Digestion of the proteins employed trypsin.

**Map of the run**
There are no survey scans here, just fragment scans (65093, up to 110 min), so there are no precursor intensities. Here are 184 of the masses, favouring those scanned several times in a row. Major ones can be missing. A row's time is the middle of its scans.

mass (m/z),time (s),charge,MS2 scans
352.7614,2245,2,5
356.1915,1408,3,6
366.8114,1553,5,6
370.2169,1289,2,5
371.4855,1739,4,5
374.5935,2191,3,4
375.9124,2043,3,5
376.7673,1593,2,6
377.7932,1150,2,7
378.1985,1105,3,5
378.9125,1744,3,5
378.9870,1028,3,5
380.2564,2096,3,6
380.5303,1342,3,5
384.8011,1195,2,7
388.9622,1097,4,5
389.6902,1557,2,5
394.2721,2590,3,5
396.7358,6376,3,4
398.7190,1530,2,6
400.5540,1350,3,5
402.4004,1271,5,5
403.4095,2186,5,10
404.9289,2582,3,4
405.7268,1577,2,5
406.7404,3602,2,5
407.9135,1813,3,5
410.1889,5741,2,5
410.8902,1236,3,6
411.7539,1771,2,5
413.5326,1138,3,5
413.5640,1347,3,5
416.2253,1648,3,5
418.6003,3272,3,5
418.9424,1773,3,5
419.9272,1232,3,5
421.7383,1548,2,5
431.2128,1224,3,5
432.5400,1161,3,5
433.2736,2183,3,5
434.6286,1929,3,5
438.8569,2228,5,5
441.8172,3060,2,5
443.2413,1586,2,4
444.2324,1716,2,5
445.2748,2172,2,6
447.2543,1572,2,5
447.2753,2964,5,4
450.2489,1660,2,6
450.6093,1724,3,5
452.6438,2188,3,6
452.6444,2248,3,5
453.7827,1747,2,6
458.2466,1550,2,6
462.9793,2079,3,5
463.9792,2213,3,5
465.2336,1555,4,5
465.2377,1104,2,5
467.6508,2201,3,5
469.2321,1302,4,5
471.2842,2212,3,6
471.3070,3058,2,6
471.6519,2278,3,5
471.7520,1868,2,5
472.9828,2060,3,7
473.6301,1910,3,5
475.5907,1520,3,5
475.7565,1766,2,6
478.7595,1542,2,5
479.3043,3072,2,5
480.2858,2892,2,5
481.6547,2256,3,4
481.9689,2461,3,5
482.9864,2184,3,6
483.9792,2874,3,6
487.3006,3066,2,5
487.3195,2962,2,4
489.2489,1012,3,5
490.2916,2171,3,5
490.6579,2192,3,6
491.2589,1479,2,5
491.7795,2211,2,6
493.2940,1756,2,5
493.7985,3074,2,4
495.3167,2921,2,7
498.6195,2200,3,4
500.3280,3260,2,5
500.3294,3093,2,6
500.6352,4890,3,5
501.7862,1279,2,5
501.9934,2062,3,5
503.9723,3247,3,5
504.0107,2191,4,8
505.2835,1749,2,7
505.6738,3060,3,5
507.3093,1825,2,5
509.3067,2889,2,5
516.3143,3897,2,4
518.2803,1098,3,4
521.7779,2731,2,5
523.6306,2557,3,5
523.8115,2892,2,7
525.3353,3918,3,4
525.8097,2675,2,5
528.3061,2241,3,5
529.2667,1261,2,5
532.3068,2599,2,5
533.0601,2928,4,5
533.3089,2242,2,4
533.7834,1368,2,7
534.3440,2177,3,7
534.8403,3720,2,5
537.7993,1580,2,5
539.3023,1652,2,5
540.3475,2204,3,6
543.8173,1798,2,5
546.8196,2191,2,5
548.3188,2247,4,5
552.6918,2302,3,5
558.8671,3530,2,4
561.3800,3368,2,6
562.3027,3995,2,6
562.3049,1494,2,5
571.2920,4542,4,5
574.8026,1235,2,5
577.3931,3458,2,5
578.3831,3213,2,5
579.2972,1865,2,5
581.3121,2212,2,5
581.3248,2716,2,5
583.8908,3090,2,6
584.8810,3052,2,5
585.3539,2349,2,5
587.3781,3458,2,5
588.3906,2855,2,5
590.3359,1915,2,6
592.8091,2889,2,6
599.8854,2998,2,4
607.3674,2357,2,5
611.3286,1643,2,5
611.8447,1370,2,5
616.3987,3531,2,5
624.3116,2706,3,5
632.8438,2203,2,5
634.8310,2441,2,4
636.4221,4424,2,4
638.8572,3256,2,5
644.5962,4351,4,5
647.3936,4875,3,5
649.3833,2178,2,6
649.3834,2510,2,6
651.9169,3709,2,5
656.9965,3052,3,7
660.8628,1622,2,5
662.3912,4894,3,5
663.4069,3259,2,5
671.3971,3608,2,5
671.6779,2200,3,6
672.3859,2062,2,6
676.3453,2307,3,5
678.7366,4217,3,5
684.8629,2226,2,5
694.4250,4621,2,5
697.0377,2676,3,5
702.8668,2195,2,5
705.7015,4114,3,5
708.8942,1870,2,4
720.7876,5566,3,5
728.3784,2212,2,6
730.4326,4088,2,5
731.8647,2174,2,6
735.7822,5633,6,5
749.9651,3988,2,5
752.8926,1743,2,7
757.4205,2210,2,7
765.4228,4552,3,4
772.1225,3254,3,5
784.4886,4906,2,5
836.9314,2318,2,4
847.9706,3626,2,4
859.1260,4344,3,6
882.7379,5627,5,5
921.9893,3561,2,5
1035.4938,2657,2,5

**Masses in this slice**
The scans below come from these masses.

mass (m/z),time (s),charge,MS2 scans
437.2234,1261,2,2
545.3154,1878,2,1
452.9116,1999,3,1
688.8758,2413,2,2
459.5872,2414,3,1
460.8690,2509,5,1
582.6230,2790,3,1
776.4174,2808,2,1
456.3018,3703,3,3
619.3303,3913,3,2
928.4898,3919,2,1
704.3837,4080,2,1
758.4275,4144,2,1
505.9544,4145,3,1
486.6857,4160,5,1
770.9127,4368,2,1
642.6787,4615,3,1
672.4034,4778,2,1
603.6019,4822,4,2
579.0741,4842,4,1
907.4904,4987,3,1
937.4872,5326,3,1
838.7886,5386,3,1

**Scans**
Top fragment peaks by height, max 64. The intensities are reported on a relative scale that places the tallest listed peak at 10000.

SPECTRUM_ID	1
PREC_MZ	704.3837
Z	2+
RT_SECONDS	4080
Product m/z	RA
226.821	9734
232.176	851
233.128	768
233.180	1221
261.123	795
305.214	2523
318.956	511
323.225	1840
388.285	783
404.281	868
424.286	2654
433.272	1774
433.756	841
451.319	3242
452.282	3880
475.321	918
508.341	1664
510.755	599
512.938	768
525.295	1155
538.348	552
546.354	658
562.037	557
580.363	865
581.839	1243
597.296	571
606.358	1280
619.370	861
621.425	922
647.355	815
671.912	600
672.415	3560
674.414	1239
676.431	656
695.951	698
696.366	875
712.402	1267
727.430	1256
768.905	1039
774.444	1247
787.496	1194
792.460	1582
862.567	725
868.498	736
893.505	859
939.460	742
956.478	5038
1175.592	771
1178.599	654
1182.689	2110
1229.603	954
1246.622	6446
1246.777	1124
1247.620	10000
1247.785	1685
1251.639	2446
Top candidate: [TMTpro]-FPYVGTTYR (probable, 95%)
Annotation:
305.214 → intact tag
424.286 → a1
452.282 → b1
597.296 → y5
696.366 → y6
712.402 → b3
868.498 → b5
939.460 → y8-NH3
956.478 → y8
Another precursor seems to contribute: [TMTpro]-QLQLIGK[TMTpro], 2+, precursor 704.46. Ions: y1 451.319, y2 508.341, b2 546.354, y3 621.425, b3 674.414, b4 787.496, y5 862.567

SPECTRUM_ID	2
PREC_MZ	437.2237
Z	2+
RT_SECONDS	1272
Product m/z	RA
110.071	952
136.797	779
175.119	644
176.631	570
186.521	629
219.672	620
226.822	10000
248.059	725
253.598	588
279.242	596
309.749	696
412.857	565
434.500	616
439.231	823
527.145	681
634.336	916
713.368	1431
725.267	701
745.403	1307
Top candidate: not identified

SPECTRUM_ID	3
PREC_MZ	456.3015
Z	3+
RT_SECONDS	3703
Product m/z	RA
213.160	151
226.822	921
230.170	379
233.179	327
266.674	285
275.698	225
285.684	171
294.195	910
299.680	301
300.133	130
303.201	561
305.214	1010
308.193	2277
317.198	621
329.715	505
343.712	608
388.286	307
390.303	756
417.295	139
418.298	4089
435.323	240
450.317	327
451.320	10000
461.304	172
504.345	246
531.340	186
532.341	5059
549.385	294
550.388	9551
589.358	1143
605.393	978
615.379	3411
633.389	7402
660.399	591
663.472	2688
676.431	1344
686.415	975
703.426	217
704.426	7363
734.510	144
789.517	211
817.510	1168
Top candidate: [TMTpro]-INTAIVK[TMTpro] (secure, 99%)
Annotation:
213.160 → internal IV
275.698 → y2²⁺
305.214 → intact tag
390.303 → a1
418.298 → b1
451.320 → y1
504.345 → a2
532.341 → b2
550.388 → y2
605.393 → a3
615.379 → b3-H2O
633.389 → b3
663.472 → y3
676.431 → a4
686.415 → b4-H2O
704.426 → b4
734.510 → y4
789.517 → a5
817.510 → b5

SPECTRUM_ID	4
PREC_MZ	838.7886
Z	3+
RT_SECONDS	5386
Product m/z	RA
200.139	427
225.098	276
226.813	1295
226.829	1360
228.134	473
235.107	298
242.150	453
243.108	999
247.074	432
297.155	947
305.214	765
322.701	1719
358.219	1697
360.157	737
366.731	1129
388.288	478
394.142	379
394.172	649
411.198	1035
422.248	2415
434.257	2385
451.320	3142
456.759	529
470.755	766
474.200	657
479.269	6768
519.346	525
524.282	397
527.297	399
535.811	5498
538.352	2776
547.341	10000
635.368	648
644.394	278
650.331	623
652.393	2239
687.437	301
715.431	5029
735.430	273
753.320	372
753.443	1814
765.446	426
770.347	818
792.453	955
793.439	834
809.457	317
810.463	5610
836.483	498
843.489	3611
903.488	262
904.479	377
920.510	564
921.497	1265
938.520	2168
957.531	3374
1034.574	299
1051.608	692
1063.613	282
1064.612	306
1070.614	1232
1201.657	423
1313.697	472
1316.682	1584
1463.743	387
Top candidate: [TMTpro]-ELPAQNLMDFLQGTNSK[TMTpro] (secure, 99%)
Annotation:
200.139 → internal NL-CO
228.134 → internal NL
242.150 → internal LQ
243.108 → internal QN
247.074 → internal MD
297.155 → internal PAQ
305.214 → intact tag
360.157 → internal LMD
394.142 → internal MDF
411.198 → internal PAQN
434.257 → b1
451.320 → y1
474.200 → internal NLMD
519.346 → a2
524.282 → internal PAQNL
538.352 → y2
547.341 → b2
635.368 → y3-NH3
644.394 → b3
652.393 → y3
687.437 → a4
715.431 → b4
735.430 → y4-H2O
753.443 → y4
792.453 → y5-H2O
793.439 → y5-NH3
810.463 → y5
843.489 → b5
920.510 → y6-H2O
921.497 → y6-NH3
938.520 → y6
957.531 → b6
1034.574 → y7-NH3
1051.608 → y7
1070.614 → b7
1201.657 → b8
1313.697 → y9
1316.682 → b9
1463.743 → b10

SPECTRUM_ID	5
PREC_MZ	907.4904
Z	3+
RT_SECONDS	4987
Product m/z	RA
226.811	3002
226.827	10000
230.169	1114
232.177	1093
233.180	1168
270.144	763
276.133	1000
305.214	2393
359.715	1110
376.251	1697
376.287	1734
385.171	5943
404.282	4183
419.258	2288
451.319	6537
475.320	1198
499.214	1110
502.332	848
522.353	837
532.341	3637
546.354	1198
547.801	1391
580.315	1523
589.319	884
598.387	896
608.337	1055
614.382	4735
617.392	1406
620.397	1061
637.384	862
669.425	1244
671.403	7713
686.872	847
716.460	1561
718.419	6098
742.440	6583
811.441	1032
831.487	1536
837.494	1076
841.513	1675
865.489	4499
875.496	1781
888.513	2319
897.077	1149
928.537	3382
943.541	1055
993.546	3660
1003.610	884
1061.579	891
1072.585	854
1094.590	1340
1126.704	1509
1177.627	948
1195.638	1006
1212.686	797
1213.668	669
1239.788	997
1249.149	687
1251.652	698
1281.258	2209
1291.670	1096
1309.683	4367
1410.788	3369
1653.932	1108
Top candidate: [TMTpro]-NIWFQTTNPTADVSVAGYK[TMTpro] (secure, 99%)
Annotation:
270.144 → internal PTA
276.133 → internal FQ
305.214 → intact tag
385.171 → internal PTAD
419.258 → b1
451.319 → y1
532.341 → b2
614.382 → y2
671.403 → y3
718.419 → b3
742.440 → y4
837.494 → a4
841.513 → y5
865.489 → b4
928.537 → y6
993.546 → b5
1094.590 → b6
1177.627 → b7-H2O
1195.638 → b7
1213.668 → y9
1291.670 → b8-H2O
1309.683 → b8
Another precursor seems to contribute: [TMTpro]-AMTPVAWWM[Oxidation]LHEETVYK[TMTpro], 3+, precursor 906.14. Ions: b3 608.337, b6 875.496, y5 943.541, b7 1061.579, y6 1072.585

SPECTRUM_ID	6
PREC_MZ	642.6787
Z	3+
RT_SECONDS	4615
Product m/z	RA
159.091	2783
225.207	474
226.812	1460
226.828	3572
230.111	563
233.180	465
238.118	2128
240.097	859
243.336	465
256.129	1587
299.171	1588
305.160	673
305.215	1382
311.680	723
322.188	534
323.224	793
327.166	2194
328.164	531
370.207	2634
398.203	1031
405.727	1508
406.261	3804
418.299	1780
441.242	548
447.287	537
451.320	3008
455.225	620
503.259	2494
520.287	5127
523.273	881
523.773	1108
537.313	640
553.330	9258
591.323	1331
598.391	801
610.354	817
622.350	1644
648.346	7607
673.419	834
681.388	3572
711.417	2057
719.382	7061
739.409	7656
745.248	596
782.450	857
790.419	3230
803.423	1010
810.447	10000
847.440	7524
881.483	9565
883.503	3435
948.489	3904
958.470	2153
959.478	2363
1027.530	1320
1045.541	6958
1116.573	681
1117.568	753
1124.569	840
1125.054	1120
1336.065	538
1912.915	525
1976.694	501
Top candidate: [TMTpro]-TFWAAPTGAAGAPTFR (secure, 99%)
Annotation:
159.091 → immonium W
230.111 → internal TGA
238.118 → internal PTG-H2O
256.129 → internal PTG
305.160 → y2-NH3
305.215 → intact tag
322.188 → y2
327.166 → internal APTG
398.203 → internal PTGAA
406.261 → b1
455.225 → internal PTGAAG
503.259 → y4-NH3
520.287 → y4
523.273 → y11²⁺
523.773 → y11²⁺ isotope
553.330 → b2
591.323 → y5
648.346 → y6
711.417 → a3
719.382 → y7
739.409 → b3
782.450 → a4
790.419 → y8
810.447 → b4
847.440 → y9
881.483 → b5
948.489 → y10
1027.530 → y11-H2O
1045.541 → y11
1116.573 → y12
1117.568 → y12 isotope

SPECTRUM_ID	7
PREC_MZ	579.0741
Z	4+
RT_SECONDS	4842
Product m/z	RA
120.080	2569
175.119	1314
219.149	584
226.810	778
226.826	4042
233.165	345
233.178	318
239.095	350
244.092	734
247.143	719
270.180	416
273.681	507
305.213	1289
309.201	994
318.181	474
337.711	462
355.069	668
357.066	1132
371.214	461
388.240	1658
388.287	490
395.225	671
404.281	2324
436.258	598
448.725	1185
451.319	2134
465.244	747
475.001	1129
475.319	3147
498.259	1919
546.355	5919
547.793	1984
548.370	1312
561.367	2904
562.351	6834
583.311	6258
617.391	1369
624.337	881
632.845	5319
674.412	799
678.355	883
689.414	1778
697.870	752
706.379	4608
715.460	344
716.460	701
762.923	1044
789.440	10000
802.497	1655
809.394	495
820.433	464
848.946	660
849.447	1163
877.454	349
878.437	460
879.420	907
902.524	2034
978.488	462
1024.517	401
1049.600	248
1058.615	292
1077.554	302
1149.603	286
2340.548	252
Top candidate: [TMTpro]-VAAAGDLFVAVVGHQADGRR (secure, 99%)
Annotation:
120.080 → immonium F
175.119 → y1
219.149 → internal FV-CO
244.092 → internal AGD
247.143 → internal FV
270.180 → internal VAV
305.213 → intact tag
318.181 → internal FVA
371.214 → y3-NH3
388.240 → y3
404.281 → b1
448.725 → y8²⁺
475.319 → b2
498.259 → y9²⁺
546.355 → b3
547.793 → y10²⁺
583.311 → y11²⁺
617.391 → b4
624.337 → y12-NH3²⁺
632.845 → y12²⁺
674.412 → b5
697.870 → y13-NH3²⁺
706.379 → y13²⁺
762.923 → y14²⁺
789.440 → b6
820.433 → y15²⁺
848.946 → y16²⁺
849.447 → y16²⁺ isotope
878.437 → y8-H2O
879.420 → y8-NH3
902.524 → b7
978.488 → y9-NH3
1049.600 → b8
1077.554 → y10-NH3

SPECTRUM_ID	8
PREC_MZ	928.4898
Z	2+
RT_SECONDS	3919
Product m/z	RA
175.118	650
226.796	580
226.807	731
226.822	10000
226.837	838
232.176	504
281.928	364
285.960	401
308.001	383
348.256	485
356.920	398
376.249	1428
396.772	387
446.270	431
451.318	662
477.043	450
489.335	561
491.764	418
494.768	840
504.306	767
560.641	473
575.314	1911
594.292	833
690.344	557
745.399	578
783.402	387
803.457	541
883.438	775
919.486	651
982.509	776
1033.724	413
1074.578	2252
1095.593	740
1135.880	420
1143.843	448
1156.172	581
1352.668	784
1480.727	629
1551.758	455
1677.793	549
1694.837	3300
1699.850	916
Top candidate: [TMTpro]-AQYDTVLAN[Deamidated]EVTAR (secure, 99%)
Annotation:
175.118 → y1
348.256 → a1
376.249 → b1
446.270 → y4
504.306 → b2
575.314 → y5
690.344 → y6
883.438 → b5
919.486 → precursor-H2O²⁺
982.509 → b6
1074.578 → y10
1095.593 → b7
1352.668 → y12
1480.727 → y13

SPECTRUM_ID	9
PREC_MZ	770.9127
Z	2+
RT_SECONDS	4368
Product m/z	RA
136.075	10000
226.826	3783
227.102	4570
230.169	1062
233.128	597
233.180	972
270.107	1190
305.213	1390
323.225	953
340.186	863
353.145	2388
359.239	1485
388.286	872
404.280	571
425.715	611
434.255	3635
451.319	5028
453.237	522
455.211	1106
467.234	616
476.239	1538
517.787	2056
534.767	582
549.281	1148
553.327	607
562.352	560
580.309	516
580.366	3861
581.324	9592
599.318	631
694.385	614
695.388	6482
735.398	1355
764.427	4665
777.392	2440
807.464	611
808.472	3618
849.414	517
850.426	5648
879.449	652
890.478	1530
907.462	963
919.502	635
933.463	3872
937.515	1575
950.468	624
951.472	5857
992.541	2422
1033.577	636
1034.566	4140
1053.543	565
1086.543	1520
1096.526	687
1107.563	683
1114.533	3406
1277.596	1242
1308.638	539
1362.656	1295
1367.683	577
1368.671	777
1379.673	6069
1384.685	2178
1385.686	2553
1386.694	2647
Top candidate: [TMTpro]-EDLDLYEAIR (secure, 99%)
Annotation:
136.075 → immonium Y
305.213 → intact tag
359.239 → y3
434.255 → b1
549.281 → b2
764.427 → y6
777.392 → b4
879.449 → y7
890.478 → b5
992.541 → y8
1053.543 → b6
1107.563 → y9
Another precursor seems to contribute: [TMTpro]-EFPGDTYYPEIDEK[TMTpro], 3+, precursor 771.06. Ions: y1 451.319, b2 581.324, y3 695.388, b4 735.398, y4 808.472, b5 850.426, y5 937.515, b6 951.472, y6 1034.566, b7 1114.533, b8 1277.596

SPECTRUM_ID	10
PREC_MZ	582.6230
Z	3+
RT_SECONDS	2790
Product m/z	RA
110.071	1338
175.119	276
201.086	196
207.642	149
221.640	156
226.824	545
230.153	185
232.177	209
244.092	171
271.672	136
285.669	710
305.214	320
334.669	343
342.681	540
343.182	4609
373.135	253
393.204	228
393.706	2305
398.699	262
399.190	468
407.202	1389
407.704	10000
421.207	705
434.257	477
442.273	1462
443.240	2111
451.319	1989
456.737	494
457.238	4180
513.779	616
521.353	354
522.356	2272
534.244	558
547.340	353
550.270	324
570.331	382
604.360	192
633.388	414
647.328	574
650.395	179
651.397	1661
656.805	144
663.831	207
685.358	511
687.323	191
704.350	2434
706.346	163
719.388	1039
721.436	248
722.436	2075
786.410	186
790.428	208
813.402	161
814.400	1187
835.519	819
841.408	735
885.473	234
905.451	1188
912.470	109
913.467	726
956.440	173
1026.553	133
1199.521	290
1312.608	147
Top candidate: [TMTpro]-EIGDADHGLNMNR (secure, 99%)
Annotation:
110.071 → immonium H
175.119 → y1
244.092 → internal GDA
305.214 → intact tag
421.207 → y7²⁺
434.257 → b1
534.244 → y4
547.340 → b2
550.270 → b8²⁺
604.360 → b3
647.328 → y5
656.805 → y12²⁺
663.831 → b10²⁺
687.323 → y6-NH3
704.350 → y6
719.388 → b4
790.428 → b5
841.408 → y7
905.451 → b6
956.440 → y8
1199.521 → y11
1312.608 → y12
Another precursor seems to contribute: [TMTpro]-HQDEVLAEAK[TMTpro], 3+, precursor 583.33. Ions: y1 451.319, y2 522.356, b2 570.331, y3 651.397, b3 685.358, y4 722.436, b4 814.400, y5 835.519, b5 913.467, b6 1026.553

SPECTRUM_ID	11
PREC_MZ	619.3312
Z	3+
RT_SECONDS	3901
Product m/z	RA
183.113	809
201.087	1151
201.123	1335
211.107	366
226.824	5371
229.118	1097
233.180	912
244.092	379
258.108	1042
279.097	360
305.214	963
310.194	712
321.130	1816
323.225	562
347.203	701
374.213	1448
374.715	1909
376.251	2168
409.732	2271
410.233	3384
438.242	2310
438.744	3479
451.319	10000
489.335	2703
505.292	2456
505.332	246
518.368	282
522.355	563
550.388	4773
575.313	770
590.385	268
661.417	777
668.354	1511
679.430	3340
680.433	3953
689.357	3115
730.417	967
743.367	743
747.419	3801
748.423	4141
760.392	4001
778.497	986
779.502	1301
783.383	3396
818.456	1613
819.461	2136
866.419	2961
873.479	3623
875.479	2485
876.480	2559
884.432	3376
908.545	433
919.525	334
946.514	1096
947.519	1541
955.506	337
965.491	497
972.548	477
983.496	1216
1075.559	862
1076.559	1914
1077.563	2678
Top candidate: [TMTpro]-AQ[Deamidated]YDTVLANEVTAR (secure, 99%)
Annotation:
305.214 → intact tag
347.203 → y3
376.251 → b1
505.292 → b2
575.313 → y5
668.354 → b3
689.357 → y6
743.367 → y7-NH3
760.392 → y7
783.383 → b4
866.419 → b5-H2O
873.479 → y8
884.432 → b5
955.506 → a6
965.491 → b6-H2O
972.548 → y9
983.496 → b6

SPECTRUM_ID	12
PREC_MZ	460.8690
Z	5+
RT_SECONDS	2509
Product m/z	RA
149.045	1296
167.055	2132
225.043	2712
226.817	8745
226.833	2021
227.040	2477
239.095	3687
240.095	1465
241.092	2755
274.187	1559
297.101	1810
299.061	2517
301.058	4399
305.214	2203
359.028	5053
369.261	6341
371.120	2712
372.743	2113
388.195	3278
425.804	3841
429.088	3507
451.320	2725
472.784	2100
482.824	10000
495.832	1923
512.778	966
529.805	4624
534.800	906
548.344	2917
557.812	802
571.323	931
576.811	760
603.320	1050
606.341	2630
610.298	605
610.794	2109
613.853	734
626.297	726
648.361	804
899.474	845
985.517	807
Top candidate: [TMTpro]-K[TMTpro]LNMM[Oxidation]NAEHRK[TMTpro] (secure, 98%)
Annotation:
305.214 → intact tag
369.261 → b1²⁺
372.743 → y3²⁺
425.804 → b2²⁺
451.320 → y1
472.784 → y5²⁺
482.824 → b3²⁺
529.805 → y6²⁺
548.344 → b4²⁺
571.323 → y7-CH4SO²⁺
603.320 → y7²⁺

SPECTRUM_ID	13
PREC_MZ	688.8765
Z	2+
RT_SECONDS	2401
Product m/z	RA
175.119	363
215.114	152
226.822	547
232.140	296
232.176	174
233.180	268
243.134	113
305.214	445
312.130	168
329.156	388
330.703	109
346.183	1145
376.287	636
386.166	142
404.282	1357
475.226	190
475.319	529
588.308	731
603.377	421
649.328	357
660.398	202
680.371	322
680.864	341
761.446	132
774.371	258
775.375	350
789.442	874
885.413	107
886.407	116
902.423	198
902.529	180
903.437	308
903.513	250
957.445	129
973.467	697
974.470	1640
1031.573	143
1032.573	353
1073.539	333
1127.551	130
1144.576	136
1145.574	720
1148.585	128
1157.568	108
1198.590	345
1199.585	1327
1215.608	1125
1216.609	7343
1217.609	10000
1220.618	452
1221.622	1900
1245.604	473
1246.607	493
Top candidate: [TMTpro]-VAQGELENGR (secure, 99%)
Annotation:
175.119 → y1
215.114 → y2-NH3
232.140 → y2
305.214 → intact tag
329.156 → y3-NH3
346.183 → y3
376.287 → a1
386.166 → internal AQGE
404.282 → b1
475.226 → y4
475.319 → b2
588.308 → y5
603.377 → b3
660.398 → b4
761.446 → a5
774.371 → y7
789.442 → b5
902.423 → y8
902.529 → b6
973.467 → y9
1031.573 → b7

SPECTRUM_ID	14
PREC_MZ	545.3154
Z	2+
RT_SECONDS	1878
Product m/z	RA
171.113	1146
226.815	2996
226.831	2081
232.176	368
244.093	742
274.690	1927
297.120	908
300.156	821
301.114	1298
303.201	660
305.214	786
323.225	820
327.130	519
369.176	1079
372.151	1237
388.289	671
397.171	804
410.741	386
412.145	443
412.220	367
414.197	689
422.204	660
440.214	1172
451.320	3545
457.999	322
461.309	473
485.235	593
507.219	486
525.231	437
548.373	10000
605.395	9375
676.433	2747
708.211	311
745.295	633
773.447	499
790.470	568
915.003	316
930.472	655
Top candidate: LGENAGPK[TMTpro] (secure, 99%)
Annotation:
171.113 → b2
244.093 → internal EN
300.156 → b3
301.114 → internal GEN
305.214 → intact tag
372.151 → internal GENA
397.171 → b4-NH3
414.197 → b4
451.320 → y1
485.235 → b5
525.231 → b6-NH3
548.373 → y2
605.395 → y3
676.433 → y4
773.447 → y5-NH3
790.470 → y5

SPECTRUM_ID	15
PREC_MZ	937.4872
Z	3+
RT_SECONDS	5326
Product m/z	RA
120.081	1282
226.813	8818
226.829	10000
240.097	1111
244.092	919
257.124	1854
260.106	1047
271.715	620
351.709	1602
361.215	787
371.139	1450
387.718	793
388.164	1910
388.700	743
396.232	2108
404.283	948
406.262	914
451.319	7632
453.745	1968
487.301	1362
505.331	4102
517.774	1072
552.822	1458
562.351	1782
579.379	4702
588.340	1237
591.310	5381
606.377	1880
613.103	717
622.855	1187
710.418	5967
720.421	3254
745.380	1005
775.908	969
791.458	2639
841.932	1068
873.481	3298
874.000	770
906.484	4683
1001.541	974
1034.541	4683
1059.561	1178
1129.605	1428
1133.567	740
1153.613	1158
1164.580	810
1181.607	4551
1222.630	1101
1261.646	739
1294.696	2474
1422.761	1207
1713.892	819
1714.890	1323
Top candidate: [TMTpro]-TVTNADQFIQQMQQYMQK[TMTpro] (secure, 99%)
Annotation:
120.081 → immonium F
244.092 → internal DQ
257.124 → internal QQ
260.106 → internal QM
388.164 → internal QQM
406.262 → b1
451.319 → y1
505.331 → b2
562.351 → y2-NH3
579.379 → y2
606.377 → b3
710.418 → y3
720.421 → b4
791.458 → b5
873.481 → y4
906.484 → b6
1001.541 → y5
1034.541 → b7
1129.605 → y6
1153.613 → a8
1164.580 → b8-NH3
1181.607 → b8
1294.696 → b9
1422.761 → b10

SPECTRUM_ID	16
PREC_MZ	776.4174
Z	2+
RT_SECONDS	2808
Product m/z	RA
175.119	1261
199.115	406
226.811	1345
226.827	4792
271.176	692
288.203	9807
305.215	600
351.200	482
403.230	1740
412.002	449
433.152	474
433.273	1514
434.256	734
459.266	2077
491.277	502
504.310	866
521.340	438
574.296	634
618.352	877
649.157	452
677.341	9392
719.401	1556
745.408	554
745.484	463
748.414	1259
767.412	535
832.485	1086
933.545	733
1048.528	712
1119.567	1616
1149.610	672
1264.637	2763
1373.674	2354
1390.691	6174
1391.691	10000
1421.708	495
Top candidate: [TMTpro]-QANTITTDDLR (secure, 99%)
Annotation:
175.119 → y1
271.176 → y2-NH3
288.203 → y2
305.215 → intact tag
403.230 → y3
433.273 → b1
504.310 → b2
618.352 → b3
719.401 → b4
767.412 → precursor-H2O²⁺
832.485 → b5
1048.528 → y9
1119.567 → y10
1149.610 → b8
1264.637 → b9

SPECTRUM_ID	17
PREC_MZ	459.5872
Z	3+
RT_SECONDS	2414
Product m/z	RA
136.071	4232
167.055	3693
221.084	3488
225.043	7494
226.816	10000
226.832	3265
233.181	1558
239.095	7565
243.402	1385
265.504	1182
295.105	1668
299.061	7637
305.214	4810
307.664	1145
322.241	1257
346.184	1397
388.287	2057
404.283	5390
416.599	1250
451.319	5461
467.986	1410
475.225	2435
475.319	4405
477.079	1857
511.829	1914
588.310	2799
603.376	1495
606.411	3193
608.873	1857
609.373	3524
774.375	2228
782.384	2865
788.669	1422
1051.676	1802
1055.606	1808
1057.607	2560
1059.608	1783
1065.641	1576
The same neutral mass as scan 13, at another charge and at about the same time. Shared peaks include that scan's b1, b2, b3, y3, y4, y5 and y7.
Top candidate: [TMTpro]-VAQGELENGR (secure, 99%)
Annotation:
305.214 → intact tag
346.184 → y3
404.283 → b1
475.225 → y4
475.319 → b2
588.310 → y5
603.376 → b3
774.375 → y7

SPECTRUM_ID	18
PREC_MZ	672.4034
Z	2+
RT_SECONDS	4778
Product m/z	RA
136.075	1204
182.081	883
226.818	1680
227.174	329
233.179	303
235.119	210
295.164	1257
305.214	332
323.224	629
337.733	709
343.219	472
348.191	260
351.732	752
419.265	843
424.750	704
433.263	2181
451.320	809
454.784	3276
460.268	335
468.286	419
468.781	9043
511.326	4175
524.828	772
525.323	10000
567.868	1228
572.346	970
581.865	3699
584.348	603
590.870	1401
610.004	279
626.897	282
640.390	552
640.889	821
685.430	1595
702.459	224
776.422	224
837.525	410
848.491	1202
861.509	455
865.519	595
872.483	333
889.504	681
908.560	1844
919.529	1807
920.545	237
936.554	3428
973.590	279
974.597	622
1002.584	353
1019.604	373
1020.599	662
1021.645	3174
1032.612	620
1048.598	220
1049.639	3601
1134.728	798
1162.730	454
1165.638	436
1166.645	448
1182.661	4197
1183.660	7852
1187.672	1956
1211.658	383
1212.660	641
Top candidate: [TMTpro]-RQLYALLY (probable, 95%)
Annotation:
136.075 → immonium Y
182.081 → y1
227.174 → internal LL
295.164 → y2
305.214 → intact tag
348.191 → internal LYA
424.750 → b4-NH3²⁺
433.263 → b4²⁺
460.268 → b5-NH3²⁺
468.781 → b5²⁺
525.323 → b6²⁺
572.346 → b2-NH3
581.865 → b7²⁺
685.430 → b3-NH3
702.459 → b3
837.525 → a4
848.491 → b4-NH3
865.519 → b4
908.560 → a5
919.529 → b5-NH3
936.554 → b5
1021.645 → a6
1032.612 → b6-NH3
1049.639 → b6
1134.728 → a7
1162.730 → b7

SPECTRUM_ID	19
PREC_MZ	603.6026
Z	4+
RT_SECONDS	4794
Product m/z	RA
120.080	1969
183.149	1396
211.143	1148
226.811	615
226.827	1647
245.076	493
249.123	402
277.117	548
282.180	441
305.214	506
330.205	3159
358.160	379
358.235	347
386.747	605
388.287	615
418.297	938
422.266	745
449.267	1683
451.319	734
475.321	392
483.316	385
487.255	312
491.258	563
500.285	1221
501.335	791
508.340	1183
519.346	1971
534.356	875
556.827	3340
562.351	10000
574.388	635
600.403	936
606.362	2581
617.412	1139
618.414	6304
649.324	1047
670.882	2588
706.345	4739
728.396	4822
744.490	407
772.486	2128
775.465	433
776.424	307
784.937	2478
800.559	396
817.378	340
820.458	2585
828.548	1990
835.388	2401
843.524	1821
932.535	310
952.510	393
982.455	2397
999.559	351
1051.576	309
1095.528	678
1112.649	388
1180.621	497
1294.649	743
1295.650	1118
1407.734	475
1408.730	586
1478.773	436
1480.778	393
Top candidate: [TMTpro]-GSLPIALDEVIT[Dehydrated]DGHK[TMTpro]R (uncertain, 45%); else [TMTpro]-GSLPIALDEVITD[Dehydrated]GHK[TMTpro]R (uncertain, 40%)
Annotation (first sequence):
183.149 → internal LP-CO
211.143 → internal LP
245.076 → internal DE
282.180 → internal PIA
305.214 → intact tag
358.160 → internal LDE
449.267 → b2
500.285 → y6²⁺
534.356 → a3
556.827 → y7²⁺
562.351 → b3
606.362 → y8²⁺
670.882 → y9²⁺
728.396 → y10²⁺
744.490 → a5
772.486 → b5
776.424 → y11-NH3²⁺
784.937 → y11²⁺
820.458 → y12²⁺
843.524 → b6
999.559 → y6
1112.649 → y7

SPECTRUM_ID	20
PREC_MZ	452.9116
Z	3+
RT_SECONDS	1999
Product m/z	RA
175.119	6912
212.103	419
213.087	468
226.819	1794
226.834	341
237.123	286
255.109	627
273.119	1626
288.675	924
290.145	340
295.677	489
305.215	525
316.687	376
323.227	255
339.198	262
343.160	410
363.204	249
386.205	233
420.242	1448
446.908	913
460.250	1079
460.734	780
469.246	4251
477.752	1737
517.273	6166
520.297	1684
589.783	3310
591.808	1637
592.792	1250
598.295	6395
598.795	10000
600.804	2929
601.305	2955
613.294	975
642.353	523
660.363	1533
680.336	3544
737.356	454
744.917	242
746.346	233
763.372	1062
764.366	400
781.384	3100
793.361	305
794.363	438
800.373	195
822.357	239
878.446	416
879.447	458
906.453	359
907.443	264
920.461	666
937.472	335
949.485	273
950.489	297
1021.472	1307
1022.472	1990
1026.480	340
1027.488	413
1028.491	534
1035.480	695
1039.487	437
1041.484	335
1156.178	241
Top candidate: [TMTpro]-DRTYGGLDR (secure, 99%)
Annotation:
175.119 → y1
273.119 → y2-NH3
288.675 → b2²⁺
290.145 → y2
305.215 → intact tag
339.198 → b3²⁺
343.160 → internal GGLD
386.205 → y3-NH3
420.242 → b1
446.908 → precursor-H2O³⁺
460.250 → y4
460.734 → y8-NH3²⁺
469.246 → y8²⁺
477.752 → b6²⁺
517.273 → y5
591.808 → b8²⁺
660.363 → b3-NH3
680.336 → y6
763.372 → y7-H2O
781.384 → y7
920.461 → y8-NH3

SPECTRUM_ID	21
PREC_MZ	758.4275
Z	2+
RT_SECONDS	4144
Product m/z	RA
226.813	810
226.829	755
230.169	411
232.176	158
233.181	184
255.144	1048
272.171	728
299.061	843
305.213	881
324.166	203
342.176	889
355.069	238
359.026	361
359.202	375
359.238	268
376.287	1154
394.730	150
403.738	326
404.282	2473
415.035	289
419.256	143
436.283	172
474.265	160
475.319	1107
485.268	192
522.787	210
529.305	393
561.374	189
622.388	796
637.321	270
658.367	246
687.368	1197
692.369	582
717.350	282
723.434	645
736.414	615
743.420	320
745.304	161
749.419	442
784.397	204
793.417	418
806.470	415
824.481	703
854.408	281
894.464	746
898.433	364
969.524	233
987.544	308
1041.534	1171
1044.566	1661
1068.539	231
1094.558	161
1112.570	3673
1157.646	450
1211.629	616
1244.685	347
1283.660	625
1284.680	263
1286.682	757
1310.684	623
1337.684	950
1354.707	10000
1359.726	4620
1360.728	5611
Top candidate: [TMTpro]-VAFTTYGISPR (secure, 99%)
Annotation:
255.144 → y2-NH3
272.171 → y2
305.213 → intact tag
342.176 → y3-NH3
359.202 → y3
376.287 → a1
404.282 → b1
475.319 → b2
529.305 → y5
622.388 → b3
692.369 → y6
723.434 → b4
749.419 → precursor-H2O²⁺
793.417 → y7
806.470 → b5-H2O
824.481 → b5
894.464 → y8
987.544 → b6
1041.534 → y9
1044.566 → b7
1094.558 → y10-H2O
1112.570 → y10
1157.646 → b8
1244.685 → b9

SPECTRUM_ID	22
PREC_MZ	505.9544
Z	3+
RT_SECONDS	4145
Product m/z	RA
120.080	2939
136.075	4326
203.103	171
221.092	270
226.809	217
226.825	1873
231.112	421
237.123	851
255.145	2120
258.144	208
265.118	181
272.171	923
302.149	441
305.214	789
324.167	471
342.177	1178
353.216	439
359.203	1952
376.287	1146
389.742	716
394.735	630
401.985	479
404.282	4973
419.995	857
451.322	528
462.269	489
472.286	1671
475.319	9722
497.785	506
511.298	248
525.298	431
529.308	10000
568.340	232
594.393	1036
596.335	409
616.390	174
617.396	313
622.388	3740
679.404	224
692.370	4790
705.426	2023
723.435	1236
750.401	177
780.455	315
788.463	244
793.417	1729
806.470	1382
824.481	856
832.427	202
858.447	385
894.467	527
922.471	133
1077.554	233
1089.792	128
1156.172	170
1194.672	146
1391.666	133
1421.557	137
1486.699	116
The same neutral mass as scan 21, at another charge and at about the same time. Shared peaks include that scan's b4, b5, y2, y3, y5, y6, y7 and y8.
Top candidate: [TMTpro]-VAFTTYGISPR (secure, 99%)
Annotation:
120.080 → immonium F
136.075 → immonium Y
203.103 → internal TT
221.092 → internal YG
237.123 → internal TY-CO
255.145 → y2-NH3
258.144 → internal GIS
265.118 → internal TY
272.171 → y2
305.214 → intact tag
342.177 → y3-NH3
359.203 → y3
376.287 → a1
404.282 → b1
472.286 → y4
475.319 → b2
511.298 → y5-H2O
529.308 → y5
594.393 → a3
622.388 → b3
692.370 → y6
705.426 → b4-H2O
723.435 → b4
793.417 → y7
806.470 → b5-H2O
824.481 → b5
894.467 → y8

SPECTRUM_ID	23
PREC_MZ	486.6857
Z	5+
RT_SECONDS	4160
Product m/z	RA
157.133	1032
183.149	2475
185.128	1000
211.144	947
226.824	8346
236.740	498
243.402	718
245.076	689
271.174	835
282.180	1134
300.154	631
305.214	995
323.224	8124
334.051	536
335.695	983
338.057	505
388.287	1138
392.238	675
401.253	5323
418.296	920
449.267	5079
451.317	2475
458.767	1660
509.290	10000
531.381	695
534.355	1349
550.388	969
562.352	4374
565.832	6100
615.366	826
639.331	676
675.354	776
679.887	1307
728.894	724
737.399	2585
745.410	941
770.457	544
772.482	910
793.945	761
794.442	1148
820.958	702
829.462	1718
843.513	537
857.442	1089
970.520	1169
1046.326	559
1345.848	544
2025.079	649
Top candidate: [TMTpro]-GSLPIALDEVITDGHK[TMTpro]R (secure, 99%)
Annotation:
157.133 → internal IA-CO
183.149 → internal LP-CO
185.128 → internal IA
211.144 → internal LP
245.076 → internal DE
282.180 → internal PIA
300.154 → internal ALD
305.214 → intact tag
401.253 → y4²⁺
449.267 → b2
458.767 → y5²⁺
509.290 → y6²⁺
534.355 → a3
562.352 → b3
565.832 → y7²⁺
615.366 → y8²⁺
639.331 → internal PIALDE
679.887 → y9²⁺
728.894 → y10-NH3²⁺
737.399 → y10²⁺
772.482 → b5
793.945 → y11²⁺
794.442 → y11²⁺ isotope
829.462 → y12²⁺

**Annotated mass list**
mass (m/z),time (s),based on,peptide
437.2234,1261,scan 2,not assigned
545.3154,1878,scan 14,LGENAGPK[TMTpro]
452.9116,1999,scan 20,[TMTpro]-DRTYGGLDR
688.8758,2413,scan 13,[TMTpro]-VAQGELENGR
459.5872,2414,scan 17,[TMTpro]-VAQGELENGR
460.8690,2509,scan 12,[TMTpro]-K[TMTpro]LNMM[Oxidation]NAEHRK[TMTpro]
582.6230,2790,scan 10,[TMTpro]-EIGDADHGLNMNR
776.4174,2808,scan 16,[TMTpro]-QANTITTDDLR
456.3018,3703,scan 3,[TMTpro]-INTAIVK[TMTpro]
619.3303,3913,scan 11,[TMTpro]-AQ[Deamidated]YDTVLANEVTAR
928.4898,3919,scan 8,[TMTpro]-AQYDTVLAN[Deamidated]EVTAR
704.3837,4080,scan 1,[TMTpro]-FPYVGTTYR
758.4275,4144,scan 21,[TMTpro]-VAFTTYGISPR
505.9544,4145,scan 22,[TMTpro]-VAFTTYGISPR
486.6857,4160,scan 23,[TMTpro]-GSLPIALDEVITDGHK[TMTpro]R
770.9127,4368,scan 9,[TMTpro]-EDLDLYEAIR
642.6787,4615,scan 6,[TMTpro]-TFWAAPTGAAGAPTFR
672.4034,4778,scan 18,[TMTpro]-RQLYALLY
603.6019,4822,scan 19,[TMTpro]-GSLPIALDEVIT[Dehydrated]DGHK[TMTpro]R (site uncertain)
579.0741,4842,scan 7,[TMTpro]-VAAAGDLFVAVVGHQADGRR
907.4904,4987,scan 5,[TMTpro]-NIWFQTTNPTADVSVAGYK[TMTpro]
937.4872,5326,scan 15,[TMTpro]-TVTNADQFIQQMQQYMQK[TMTpro]
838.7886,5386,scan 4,[TMTpro]-ELPAQNLMDFLQGTNSK[TMTpro]